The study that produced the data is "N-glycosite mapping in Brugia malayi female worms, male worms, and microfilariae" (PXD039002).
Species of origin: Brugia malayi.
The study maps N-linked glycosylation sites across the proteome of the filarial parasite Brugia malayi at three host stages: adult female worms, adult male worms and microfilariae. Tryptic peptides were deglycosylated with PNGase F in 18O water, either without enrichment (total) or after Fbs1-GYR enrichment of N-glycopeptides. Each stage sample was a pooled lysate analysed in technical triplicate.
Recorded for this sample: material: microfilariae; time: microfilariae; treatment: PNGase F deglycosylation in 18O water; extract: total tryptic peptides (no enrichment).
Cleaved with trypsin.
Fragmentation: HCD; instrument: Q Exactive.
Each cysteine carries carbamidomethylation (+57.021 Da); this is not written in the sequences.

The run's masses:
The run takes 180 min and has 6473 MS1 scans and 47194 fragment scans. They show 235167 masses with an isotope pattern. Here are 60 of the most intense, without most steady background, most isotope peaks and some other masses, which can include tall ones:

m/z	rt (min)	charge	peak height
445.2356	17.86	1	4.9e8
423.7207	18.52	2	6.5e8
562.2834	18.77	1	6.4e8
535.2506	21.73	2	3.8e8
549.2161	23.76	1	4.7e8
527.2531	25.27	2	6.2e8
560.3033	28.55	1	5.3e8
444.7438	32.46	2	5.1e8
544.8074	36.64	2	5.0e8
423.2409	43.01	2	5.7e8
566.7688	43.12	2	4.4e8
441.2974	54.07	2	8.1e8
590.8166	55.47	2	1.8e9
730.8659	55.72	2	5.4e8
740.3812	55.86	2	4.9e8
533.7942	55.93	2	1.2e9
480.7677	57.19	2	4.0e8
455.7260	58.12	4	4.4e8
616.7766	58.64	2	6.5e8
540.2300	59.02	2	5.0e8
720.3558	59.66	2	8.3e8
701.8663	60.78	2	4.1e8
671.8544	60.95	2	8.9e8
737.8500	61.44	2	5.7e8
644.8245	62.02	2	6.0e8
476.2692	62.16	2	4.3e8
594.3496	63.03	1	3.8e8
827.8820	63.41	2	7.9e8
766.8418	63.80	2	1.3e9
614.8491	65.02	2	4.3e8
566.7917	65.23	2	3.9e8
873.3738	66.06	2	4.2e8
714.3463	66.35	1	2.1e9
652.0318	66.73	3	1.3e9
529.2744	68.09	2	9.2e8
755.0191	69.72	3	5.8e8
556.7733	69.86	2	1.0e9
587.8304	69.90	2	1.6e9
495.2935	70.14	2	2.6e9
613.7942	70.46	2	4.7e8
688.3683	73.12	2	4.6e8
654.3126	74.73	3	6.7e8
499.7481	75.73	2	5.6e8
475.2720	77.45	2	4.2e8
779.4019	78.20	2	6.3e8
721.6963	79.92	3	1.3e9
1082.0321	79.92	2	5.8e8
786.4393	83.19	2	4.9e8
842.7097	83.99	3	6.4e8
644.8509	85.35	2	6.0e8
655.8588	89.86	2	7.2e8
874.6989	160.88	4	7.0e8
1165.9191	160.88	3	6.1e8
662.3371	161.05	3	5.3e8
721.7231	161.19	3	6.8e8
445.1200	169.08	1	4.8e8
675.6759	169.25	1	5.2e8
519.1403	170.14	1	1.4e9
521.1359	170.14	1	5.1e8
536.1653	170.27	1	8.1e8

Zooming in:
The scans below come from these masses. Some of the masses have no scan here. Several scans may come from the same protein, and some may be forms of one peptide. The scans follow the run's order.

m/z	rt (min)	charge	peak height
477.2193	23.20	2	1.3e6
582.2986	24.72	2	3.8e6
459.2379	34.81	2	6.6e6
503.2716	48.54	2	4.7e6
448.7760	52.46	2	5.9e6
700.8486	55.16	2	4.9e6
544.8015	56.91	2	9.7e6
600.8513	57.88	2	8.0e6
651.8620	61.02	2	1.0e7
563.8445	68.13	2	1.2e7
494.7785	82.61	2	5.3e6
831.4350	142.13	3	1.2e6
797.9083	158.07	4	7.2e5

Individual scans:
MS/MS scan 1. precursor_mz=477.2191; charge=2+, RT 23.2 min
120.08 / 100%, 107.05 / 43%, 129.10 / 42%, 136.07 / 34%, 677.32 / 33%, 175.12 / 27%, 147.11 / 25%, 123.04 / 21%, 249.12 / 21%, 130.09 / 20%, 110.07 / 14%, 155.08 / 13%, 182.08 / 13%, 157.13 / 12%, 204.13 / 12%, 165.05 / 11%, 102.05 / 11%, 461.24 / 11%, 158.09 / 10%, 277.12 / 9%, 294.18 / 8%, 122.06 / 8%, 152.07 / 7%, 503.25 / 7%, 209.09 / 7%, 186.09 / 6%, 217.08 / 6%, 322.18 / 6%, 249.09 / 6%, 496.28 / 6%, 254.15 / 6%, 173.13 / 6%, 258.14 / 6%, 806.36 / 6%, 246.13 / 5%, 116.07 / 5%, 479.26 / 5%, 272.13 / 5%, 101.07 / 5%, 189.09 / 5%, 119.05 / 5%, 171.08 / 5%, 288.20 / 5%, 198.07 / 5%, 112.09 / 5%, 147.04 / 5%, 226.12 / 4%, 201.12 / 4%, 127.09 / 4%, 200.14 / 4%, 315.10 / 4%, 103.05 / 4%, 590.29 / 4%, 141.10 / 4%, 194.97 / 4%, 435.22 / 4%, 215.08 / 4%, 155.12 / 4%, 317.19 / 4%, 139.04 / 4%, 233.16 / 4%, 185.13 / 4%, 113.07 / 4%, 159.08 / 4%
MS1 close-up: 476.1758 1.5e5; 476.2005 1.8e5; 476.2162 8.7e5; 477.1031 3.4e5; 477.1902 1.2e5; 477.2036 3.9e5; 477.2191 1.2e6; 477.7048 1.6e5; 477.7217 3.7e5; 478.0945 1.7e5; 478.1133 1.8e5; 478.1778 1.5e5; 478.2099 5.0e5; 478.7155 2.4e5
Match: FESEATNR
Confidence in the match: 98%
Not ruled out: none
Assigned peaks:
imm(E)	102.05
imm(R-17)	112.09
imm(F)	120.08
y1-17	158.09
y1	175.12
a2	249.12
y2-17	272.13
b2	277.12
y4	461.24
y5	590.29
y6	677.32
y7	806.36

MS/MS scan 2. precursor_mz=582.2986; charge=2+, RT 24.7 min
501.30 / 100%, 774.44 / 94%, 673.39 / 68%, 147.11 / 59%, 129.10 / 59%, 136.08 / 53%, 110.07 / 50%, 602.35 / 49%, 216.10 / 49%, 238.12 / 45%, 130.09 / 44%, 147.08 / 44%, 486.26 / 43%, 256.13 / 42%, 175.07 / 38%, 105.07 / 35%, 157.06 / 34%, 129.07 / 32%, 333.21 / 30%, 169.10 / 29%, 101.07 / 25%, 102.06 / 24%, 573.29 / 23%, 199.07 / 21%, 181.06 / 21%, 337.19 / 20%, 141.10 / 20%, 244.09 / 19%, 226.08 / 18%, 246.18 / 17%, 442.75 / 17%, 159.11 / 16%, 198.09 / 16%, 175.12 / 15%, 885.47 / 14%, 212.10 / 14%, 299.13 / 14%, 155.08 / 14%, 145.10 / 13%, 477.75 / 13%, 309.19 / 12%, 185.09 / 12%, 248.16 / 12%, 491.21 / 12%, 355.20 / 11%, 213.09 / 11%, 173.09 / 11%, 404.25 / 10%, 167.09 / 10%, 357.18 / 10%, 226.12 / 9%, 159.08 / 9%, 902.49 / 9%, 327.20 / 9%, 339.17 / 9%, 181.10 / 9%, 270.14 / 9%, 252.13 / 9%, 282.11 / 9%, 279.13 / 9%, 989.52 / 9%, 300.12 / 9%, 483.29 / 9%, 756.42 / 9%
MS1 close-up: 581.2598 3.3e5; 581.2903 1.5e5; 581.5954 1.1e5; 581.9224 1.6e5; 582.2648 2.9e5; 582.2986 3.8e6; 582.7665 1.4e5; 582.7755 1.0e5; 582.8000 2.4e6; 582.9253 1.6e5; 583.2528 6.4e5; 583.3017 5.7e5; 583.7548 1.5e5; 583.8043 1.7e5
Match: SSSQTATPASVK
Confidence in the match: 99%
Not ruled out: none
Assigned peaks:
imm(Q)	101.07
y1-18	129.10
y1-17	130.09
int(PA-28)	141.10
int(TA-28)	145.10
a2	147.08
y1	147.11
int(TA-18)	155.08
b2-18	157.06
int(AS)	159.08
int(PA)	169.10
int(TA)	173.09
b2	175.07
int(SQ-18)	198.09
int(SQ)	216.10
int(PAS-18)	238.12
b3-18	244.09
y2	246.18
int(ATP-18)	252.13
int(PAS)	256.13
int(ATP)	270.14
y3	333.21
int(PASV)	355.20
int(TPAS)	357.18
y4	404.25
y9-18^2	442.75
y5-18	483.29
y10-18^2	486.26
b5	491.21
y5	501.30
p-18^2	573.29
y6	602.35
y7	673.39
y8-18	756.42
y8	774.44
y9-17	885.47
y9	902.49
y10	989.52

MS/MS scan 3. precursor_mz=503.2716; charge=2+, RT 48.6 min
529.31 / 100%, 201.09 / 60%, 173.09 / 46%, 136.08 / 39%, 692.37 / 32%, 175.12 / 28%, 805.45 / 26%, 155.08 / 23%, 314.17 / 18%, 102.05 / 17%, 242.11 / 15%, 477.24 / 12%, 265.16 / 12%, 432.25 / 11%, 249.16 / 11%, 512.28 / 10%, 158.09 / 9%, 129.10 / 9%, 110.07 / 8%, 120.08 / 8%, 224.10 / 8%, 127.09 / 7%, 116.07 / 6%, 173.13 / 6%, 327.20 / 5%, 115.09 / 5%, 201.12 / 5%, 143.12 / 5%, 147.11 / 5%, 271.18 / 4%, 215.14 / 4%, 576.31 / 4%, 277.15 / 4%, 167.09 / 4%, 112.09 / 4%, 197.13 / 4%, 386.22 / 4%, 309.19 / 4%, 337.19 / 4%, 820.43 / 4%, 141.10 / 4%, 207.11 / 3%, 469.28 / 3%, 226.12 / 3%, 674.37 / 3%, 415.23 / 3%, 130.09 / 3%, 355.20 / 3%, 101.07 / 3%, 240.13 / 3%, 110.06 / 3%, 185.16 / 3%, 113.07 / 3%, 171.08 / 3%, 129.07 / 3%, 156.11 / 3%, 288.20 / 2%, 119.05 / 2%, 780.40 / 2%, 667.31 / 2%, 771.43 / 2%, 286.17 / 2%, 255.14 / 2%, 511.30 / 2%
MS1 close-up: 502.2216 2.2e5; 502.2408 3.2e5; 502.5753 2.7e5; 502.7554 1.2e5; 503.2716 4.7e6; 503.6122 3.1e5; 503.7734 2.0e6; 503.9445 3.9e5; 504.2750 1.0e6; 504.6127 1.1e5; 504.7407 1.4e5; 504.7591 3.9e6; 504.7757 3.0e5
Match: AEIYPGSLR
Confidence in the match: 99%
Not ruled out: none
Assigned peaks:
imm(E)	102.05
imm(R-17)	112.09
int(PG-28)	127.09
imm(Y)	136.08
int(PG)	155.08
y1-17	158.09
a2	173.09
int(SL-28)	173.13
y1	175.12
b2	201.09
int(SL)	201.12
int(PGS-18)	224.10
int(PGS)	242.11
int(IY-28)	249.16
y5^2	265.16
y2-17	271.18
int(IY)	277.15
a3	286.17
y2	288.20
b3	314.17
int(PGSL)	355.20
y4-17	415.23
y4	432.25
y5-18	511.30
y5-17	512.28
y5	529.31
y6	692.37
y7	805.45

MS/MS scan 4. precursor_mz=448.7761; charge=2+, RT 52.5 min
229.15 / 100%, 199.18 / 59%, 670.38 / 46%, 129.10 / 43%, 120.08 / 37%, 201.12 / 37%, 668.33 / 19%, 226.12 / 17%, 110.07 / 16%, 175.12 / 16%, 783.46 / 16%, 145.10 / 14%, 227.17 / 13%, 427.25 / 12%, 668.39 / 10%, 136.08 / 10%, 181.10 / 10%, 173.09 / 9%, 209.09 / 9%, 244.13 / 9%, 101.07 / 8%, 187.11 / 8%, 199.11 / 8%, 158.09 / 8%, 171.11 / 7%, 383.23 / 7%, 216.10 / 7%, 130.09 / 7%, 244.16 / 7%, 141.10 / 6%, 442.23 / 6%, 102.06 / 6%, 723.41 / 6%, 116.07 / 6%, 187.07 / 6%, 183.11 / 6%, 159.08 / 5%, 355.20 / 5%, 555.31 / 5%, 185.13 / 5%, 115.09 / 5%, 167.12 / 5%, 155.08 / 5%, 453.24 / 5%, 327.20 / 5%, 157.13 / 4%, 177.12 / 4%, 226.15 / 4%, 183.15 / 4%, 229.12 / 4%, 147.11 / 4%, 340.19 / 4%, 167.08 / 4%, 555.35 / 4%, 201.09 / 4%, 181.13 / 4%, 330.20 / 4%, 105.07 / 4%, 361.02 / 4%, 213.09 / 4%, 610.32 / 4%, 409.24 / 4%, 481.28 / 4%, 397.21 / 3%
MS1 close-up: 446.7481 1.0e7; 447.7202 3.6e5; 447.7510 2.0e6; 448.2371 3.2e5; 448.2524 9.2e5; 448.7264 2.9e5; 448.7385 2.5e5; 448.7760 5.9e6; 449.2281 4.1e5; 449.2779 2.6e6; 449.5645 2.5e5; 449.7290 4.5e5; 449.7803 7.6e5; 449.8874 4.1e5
Match: LLDKPTPL
Confidence in the match: 99%
Not ruled out: none
Assigned peaks:
a2	199.18
b2	227.17
y2	229.15
int(KPT)	327.20
y3	330.20
b7^2	383.23
y4-18	409.24
y4	427.25
int(DKPT)	442.23
y5	555.35
b6	668.39
y6	670.38
y7	783.46

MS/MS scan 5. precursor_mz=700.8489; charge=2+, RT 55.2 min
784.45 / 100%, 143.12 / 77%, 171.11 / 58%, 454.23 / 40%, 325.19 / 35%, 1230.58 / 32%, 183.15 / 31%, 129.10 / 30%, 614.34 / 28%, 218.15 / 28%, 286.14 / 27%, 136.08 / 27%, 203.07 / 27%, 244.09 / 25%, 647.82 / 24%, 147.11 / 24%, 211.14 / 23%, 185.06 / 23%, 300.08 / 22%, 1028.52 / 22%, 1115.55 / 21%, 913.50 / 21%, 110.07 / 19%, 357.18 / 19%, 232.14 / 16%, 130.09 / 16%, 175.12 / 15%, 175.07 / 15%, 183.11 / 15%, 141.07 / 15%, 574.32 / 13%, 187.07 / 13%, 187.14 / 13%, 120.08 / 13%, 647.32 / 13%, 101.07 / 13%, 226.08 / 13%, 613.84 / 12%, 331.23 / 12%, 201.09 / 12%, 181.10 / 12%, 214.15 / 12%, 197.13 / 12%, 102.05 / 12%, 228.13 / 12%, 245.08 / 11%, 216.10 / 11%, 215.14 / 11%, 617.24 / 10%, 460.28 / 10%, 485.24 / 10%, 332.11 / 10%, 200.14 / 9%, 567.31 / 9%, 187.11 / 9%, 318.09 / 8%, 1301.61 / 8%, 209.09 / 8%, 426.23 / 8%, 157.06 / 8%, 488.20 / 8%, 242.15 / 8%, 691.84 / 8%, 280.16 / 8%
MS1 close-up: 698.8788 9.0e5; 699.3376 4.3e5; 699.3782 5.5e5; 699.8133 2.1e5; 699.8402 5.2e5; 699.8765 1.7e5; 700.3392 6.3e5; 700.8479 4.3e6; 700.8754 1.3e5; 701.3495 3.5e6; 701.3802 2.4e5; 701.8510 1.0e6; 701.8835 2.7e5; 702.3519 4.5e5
Match: VADSDEPLNEIAK
Confidence in the match: 99%
Not ruled out: none
Assigned peaks:
imm(E)	102.05
y1-18	129.10
y1-17	130.09
a2	143.12
y1	147.11
b2	171.11
int(DS-28)	175.07
int(PL-28)	183.15
int(DS-18)	185.06
int(AD)	187.07
y2-18	200.14
int(DS)	203.07
int(PL)	211.14
int(NE-28)	216.10
y2	218.15
int(NE-18)	226.08
int(LN)	228.13
int(NE)	244.09
int(DE)	245.08
b3	286.14
int(DSD-18)	300.08
int(DSD)	318.09
int(PLN)	325.19
y3	331.23
int(SDE)	332.11
int(LNE)	357.18
int(EPLN)	454.23
y4	460.28
b5	488.20
int(PLNEI)	567.31
y5	574.32
b6	617.24
p-18^2	691.84
y7	784.45
y8	913.50
y9	1028.52
y10	1115.55
y11	1230.58
y12	1301.61

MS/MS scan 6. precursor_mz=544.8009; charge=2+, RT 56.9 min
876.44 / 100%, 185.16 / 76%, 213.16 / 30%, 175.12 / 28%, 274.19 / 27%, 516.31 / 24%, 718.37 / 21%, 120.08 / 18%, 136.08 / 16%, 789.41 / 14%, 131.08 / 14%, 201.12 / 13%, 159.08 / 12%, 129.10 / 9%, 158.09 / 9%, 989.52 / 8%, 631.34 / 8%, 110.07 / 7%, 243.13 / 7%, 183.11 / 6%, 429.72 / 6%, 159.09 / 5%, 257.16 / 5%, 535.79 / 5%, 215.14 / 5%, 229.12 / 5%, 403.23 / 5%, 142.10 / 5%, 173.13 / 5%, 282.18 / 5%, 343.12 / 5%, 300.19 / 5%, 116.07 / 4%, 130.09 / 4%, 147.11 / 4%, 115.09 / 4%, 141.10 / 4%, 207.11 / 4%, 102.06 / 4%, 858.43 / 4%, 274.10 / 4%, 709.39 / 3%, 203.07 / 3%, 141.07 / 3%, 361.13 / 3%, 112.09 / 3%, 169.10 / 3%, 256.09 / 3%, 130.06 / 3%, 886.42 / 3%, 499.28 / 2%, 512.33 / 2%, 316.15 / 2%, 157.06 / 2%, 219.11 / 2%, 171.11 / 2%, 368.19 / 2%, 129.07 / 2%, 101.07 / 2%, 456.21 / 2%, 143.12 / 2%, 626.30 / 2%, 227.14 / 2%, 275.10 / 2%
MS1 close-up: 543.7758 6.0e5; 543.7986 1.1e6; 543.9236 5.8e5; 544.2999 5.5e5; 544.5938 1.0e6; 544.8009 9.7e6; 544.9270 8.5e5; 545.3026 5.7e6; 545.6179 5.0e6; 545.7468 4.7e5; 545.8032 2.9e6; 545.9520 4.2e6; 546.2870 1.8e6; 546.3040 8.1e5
Match: VLSASDLEVR
Confidence in the match: 99%
Not ruled out: none
Assigned peaks:
imm(E)	102.06
imm(R-17)	112.09
int(SA-28)	131.08
int(SA-18)	141.07
y1-17	158.09
int(SA)	159.08
int(LS-28)	173.13
y1	175.12
int(LS-18)	183.11
a2	185.16
int(LS)	201.12
int(SD)	203.07
b2	213.16
int(LE-28)	215.14
int(DL)	229.12
int(LE)	243.13
int(ASD-18)	256.09
y2-17	257.16
int(ASD)	274.10
y2	274.19
b3-18	282.18
b3	300.19
int(SDL)	316.15
int(SASD)	361.13
y3	403.23
y8-18^2	429.72
y4-17	499.28
y4	516.31
p-18^2	535.79
y5	631.34
y6	718.37
y7	789.41
y8-18	858.43
y8	876.44
y9	989.52

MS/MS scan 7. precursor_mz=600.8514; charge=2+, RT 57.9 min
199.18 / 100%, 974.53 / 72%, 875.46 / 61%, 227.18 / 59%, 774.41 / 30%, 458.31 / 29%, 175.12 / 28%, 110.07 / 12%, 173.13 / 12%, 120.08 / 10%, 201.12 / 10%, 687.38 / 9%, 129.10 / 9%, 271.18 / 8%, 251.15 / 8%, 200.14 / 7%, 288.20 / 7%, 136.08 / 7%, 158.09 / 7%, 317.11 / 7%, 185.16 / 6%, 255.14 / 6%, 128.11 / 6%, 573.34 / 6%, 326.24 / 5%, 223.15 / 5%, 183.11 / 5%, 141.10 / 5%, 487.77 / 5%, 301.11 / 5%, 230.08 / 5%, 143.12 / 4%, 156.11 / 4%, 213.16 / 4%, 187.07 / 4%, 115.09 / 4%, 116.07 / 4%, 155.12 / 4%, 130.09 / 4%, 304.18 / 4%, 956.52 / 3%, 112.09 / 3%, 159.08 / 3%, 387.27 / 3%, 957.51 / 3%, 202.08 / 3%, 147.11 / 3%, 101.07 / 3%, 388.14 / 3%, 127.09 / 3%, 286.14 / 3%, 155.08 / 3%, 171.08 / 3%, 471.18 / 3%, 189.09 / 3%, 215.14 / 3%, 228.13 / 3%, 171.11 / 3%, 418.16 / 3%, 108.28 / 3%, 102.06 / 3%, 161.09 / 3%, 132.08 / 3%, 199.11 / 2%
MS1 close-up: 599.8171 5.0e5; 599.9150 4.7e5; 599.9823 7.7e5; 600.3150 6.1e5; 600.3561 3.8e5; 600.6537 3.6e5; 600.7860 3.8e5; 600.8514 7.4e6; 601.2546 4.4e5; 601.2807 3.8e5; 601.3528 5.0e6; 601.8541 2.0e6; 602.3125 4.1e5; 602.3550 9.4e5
Match: LIVTSNDAVLR
Confidence in the match: 99%
Not ruled out: none
Assigned peaks:
imm(R-17)	112.09
int(AV-28)	143.12
y1-17	158.09
int(DA-28)	159.08
int(TS-28)	161.09
int(TS-18)	171.08
int(AV)	171.11
int(VT-28)	173.13
y1	175.12
int(VT-18)	183.11
int(IV-28)	185.16
int(DA)	187.07
int(TS)	189.09
a2	199.18
int(VT)	201.12
int(SN)	202.08
int(IV)	213.16
b2	227.18
int(ND)	230.08
y2-17	271.18
int(DAV)	286.14
y2	288.20
int(NDA)	301.11
int(SND)	317.11
b3	326.24
y3	387.27
int(SNDA)	388.14
int(TSND)	418.16
y4	458.31
y9^2	487.77
y5	573.34
y6	687.38
y7	774.41
y8	875.46
y9-18	956.52
y9	974.53

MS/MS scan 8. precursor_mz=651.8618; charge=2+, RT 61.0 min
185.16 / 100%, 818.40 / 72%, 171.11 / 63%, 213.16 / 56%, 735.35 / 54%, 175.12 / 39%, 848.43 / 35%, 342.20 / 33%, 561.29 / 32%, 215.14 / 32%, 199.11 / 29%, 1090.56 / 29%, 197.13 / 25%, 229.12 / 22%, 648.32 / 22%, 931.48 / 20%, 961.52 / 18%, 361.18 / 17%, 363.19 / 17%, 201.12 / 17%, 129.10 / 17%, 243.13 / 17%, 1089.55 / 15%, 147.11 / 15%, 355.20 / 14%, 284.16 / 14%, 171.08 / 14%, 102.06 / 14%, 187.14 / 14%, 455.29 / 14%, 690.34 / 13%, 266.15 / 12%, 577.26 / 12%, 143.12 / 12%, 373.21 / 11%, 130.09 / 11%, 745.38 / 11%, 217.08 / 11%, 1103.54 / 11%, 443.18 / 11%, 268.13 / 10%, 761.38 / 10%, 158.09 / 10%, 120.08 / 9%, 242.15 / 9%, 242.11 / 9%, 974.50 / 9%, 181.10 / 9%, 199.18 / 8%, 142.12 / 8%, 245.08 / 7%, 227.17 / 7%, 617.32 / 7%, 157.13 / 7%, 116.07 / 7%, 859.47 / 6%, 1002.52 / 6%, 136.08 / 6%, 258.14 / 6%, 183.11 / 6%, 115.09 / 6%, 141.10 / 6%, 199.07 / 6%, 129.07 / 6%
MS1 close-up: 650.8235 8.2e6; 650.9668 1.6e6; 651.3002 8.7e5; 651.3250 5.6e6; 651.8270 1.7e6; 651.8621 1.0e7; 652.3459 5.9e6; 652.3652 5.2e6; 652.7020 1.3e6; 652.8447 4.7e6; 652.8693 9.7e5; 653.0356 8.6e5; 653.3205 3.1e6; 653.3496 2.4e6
Match: LVELLSSPTSEK
Confidence in the match: 99%
Not ruled out: none
Assigned peaks:
imm(E)	102.06
y1-18	129.10
y1-17	130.09
y1	147.11
a2	185.16
b2	213.16
y2-18	258.14
b3	342.20
y3	363.19
b4	455.29
y5	561.29
y6	648.32
y7	735.35
y8	848.43
y9	961.52
y10	1090.56

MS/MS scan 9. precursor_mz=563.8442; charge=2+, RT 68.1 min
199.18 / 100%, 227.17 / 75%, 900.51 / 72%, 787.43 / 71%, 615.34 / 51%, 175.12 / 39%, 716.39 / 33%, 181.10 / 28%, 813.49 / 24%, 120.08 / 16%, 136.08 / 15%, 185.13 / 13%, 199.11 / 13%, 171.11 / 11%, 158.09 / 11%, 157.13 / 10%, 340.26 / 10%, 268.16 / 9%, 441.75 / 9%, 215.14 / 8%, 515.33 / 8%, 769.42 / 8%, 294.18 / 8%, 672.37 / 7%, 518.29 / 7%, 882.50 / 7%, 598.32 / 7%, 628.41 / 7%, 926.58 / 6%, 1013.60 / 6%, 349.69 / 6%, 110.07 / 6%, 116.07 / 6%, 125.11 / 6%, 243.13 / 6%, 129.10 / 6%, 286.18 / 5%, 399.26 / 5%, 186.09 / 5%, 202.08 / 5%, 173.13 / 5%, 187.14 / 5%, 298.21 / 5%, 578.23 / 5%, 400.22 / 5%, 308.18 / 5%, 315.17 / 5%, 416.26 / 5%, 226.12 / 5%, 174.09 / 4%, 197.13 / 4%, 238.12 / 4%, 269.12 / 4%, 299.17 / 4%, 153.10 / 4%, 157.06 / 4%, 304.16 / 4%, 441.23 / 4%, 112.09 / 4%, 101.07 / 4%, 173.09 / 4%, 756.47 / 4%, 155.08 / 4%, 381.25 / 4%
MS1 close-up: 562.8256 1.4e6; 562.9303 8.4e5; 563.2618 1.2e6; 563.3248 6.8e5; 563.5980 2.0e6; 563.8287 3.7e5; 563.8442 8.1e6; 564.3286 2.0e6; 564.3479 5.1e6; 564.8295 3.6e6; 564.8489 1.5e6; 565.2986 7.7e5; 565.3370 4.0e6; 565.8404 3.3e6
Match: ILIATPTLER
Confidence in the match: 99%
Not ruled out: none
Assigned peaks:
imm(R-17)	112.09
int(AT-18)	155.08
int(IA-28)	157.13
y1-17	158.09
int(TP-28)	171.11
int(AT)	173.09
y1	175.12
int(TP-18)	181.10
int(IA)	185.13
int(TL-28)	187.14
int(TL-18)	197.13
int(TP)	199.11
a2	199.18
int(TL)	215.14
b2	227.17
int(LE)	243.13
int(IAT-18)	268.16
int(IAT)	286.18
int(LIA)	298.21
y5-18^2	299.17
y2	304.16
y5^2	308.18
b3	340.26
y6-18^2	349.69
int(LIAT)	399.26
y3-17	400.22
int(PTLE)	441.23
y8-18^2	441.75
y4	518.29
y5-17	598.32
y5	615.34
y6	716.39
y7-18	769.42
y7	787.43
y8-18	882.50
y8	900.51
y9	1013.60

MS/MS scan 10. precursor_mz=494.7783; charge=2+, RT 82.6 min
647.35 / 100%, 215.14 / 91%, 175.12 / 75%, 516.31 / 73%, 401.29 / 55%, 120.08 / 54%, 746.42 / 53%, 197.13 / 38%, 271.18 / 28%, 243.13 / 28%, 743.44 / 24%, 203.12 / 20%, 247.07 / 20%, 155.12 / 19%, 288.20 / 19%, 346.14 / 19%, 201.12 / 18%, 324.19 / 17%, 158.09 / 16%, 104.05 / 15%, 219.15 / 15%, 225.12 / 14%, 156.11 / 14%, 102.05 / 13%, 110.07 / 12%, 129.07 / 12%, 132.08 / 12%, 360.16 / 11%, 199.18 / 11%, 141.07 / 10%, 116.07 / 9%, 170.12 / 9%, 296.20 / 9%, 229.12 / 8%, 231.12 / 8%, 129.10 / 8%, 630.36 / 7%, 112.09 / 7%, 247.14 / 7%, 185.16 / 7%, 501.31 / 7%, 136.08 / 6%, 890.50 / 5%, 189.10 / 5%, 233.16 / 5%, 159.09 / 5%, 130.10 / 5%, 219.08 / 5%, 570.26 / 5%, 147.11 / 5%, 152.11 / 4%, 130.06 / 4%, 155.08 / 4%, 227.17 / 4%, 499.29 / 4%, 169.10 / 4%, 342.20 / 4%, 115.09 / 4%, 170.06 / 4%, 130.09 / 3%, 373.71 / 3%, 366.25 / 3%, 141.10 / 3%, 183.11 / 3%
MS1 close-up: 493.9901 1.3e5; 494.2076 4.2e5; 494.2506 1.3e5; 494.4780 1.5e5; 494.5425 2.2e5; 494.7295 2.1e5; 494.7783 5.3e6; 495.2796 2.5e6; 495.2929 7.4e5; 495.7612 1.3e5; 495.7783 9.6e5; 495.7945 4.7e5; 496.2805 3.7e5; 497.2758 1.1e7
Match: ELVMDILR
Confidence in the match: 99%
Not ruled out: none
Assigned peaks:
a1	102.05
imm(M)	104.05
imm(R-17)	112.09
y1-17	158.09
y1	175.12
int(IL-28)	199.18
int(DI-28)	201.12
int(VM-28)	203.12
a2	215.14
int(MD-28)	219.08
b2-18	225.12
int(IL)	227.17
int(DI)	229.12
int(VM)	231.12
b2	243.13
int(MD)	247.07
y2-17	271.18
y2	288.20
b3-18	324.19
b3	342.20
int(VMD)	346.14
int(MDI)	360.16
y6^2	373.71
y3	401.29
y4-17	499.29
y4	516.31
b5-18	570.26
y5	647.35
y6	746.42

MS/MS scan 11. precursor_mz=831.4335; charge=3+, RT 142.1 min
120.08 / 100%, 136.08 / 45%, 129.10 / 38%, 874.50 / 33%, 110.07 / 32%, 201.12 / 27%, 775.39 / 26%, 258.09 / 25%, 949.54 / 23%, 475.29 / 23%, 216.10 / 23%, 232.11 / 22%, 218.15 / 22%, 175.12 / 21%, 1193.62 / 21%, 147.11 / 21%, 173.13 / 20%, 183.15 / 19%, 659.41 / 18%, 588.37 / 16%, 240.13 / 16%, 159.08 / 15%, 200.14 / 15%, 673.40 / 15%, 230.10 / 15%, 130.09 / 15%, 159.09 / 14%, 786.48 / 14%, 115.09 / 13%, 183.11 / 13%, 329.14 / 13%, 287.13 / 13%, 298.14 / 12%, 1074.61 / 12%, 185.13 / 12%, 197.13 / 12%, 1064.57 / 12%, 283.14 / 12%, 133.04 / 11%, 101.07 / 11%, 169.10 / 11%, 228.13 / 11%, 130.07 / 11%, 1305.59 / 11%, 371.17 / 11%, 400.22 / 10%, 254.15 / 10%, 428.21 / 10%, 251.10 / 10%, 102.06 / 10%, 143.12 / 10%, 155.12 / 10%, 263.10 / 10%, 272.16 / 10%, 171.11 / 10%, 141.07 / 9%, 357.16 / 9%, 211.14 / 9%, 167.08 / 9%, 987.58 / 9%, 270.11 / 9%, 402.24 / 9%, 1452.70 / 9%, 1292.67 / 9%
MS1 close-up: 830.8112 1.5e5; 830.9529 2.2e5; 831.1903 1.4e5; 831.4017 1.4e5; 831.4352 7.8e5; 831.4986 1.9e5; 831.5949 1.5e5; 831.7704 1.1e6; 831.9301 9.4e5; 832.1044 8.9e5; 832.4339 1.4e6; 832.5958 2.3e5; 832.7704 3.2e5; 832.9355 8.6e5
Match: VGDGVTGTENLFDLSLSQALGTVAK
Confidence in the match: 90%
Not ruled out: none
Assigned peaks:
imm(Q)	101.07
imm(E)	102.06
imm(F)	120.08
a2	129.10
y1-17	130.09
y1	147.11
y2-18	200.14
y2-17	201.12
y2	218.15
int(LGT-18)	254.15
int(LGT)	272.16
int(SQA)	287.13
b4	329.14
a5	400.22
b5	428.21
y5	475.29
y6	588.37
y7	659.41
y9	874.50
y10	987.58
y11	1074.61
b13	1305.59
Apparently also in the isolation window: LPCVEDYLSAILNR (2+), giving y1 175.12, b2 211.14, b3 371.17, y3 402.24, y6 673.40, y7 786.48, y8 949.54, y9 1064.57, y10 1193.62, y11 1292.67

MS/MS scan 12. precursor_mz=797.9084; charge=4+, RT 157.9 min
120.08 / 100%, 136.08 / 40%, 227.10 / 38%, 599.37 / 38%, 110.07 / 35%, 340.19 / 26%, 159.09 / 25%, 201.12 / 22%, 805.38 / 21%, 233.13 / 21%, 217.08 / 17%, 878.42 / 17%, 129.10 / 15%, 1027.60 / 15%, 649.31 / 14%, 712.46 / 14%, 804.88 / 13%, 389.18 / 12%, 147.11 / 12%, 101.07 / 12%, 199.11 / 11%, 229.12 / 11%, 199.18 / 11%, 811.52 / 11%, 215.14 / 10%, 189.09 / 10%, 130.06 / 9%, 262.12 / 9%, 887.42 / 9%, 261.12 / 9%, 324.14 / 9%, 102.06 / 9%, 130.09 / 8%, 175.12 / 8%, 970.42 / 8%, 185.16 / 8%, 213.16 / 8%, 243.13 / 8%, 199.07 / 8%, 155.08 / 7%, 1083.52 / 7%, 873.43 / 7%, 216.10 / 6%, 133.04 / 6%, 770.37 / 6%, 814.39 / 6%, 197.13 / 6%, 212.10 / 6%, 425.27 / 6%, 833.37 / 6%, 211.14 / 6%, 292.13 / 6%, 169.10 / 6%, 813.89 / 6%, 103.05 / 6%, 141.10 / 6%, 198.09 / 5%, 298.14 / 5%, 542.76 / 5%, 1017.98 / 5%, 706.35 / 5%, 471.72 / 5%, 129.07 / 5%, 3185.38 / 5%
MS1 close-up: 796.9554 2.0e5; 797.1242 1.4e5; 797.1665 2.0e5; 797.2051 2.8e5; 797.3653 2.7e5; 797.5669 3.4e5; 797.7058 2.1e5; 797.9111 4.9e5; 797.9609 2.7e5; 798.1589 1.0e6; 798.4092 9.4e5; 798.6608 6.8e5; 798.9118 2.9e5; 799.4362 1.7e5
Match: FNTFHWHIVDIESFPYQSEVIPELIK
Confidence in the match: 99%
Not ruled out: none
Assigned peaks:
imm(Q)	101.07
imm(E)	102.06
imm(H)	110.07
imm(F)	120.08
y1-18	129.10
y1-17	130.09
imm(Y)	136.08
y1	147.11
imm(W)	159.09
int(IV-28)	185.16
int(ES-28)	189.09
int(NT-18)	198.09
int(ES-18)	199.07
int(PE-28)	199.11
int(DI-28)	201.12
int(IP)	211.14
int(IV)	213.16
int(IE-28)	215.14
int(NT)	216.10
int(ES)	217.08
int(PE)	227.10
int(DI)	229.12
int(PY-28)	233.13
int(IE)	243.13
int(PY)	261.12
b2	262.12
int(YQ)	292.13
b5^2	324.14
int(IPE)	340.19
int(PYQ)	389.18
y5	599.37
b10^2	649.31
y6	712.46
b12^2	770.37
b13-18^2	804.88
b13-18^2 iso1	805.38
y7	811.52
b13^2	813.89
b13^2 iso1	814.39
b6	833.37
b14-18^2	878.42
b14^2	887.42
b7	970.42
y9	1027.60
b8	1083.52

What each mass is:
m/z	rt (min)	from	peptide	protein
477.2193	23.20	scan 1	FESEATNR	Bma-copb-1
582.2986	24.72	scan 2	SSSQTATPASVK	Bm2488 (A0A5S6PHK3)
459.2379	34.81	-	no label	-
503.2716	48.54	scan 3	AEIYPGSLR	Bm2488 (A0A5S6PHK3)
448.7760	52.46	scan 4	LLDKPTPL	Bma-copb-1
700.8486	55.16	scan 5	VADSDEPLNEIAK	Bm2488 (A0A5S6PHK3)
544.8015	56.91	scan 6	VLSASDLEVR	Bma-copb-1
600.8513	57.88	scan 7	LIVTSNDAVLR	Bma-hex-1
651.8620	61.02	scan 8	LVELLSSPTSEK	Bma-copb-1
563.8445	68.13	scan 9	ILIATPTLER	Bm2488 (A0A5S6PHK3)
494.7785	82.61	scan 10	ELVMDILR	Bma-copb-1
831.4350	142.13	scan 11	VGDGVTGTENLFDLSLSQALGTVAK	Bma-copb-1
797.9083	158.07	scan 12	FNTFHWHIVDIESFPYQSEVIPELIK	Bma-hex-1

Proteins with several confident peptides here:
- Scans 1, 4, 6, 8, 10 and 11: 6 peptides of Coatomer subunit beta (Bma-copb-1, A0A1P6BLV5). These scans cover residues 306-317, 321-338, 658-665, 684-708 and 774-781 of its 969 residues.
- Scans 2, 3, 5 and 9: 4 peptides of Bm2488 (Bm2488, A0A5S6PHK3). These scans cover residues 98-110, 247-256 and 285-305 of its 414 residues.
- Scans 7 and 12: 2 peptides of Beta-hexosaminidase (Bma-hex-1, A0A4E9EV86). These scans cover residues 129-139 and 206-231 of its 548 residues.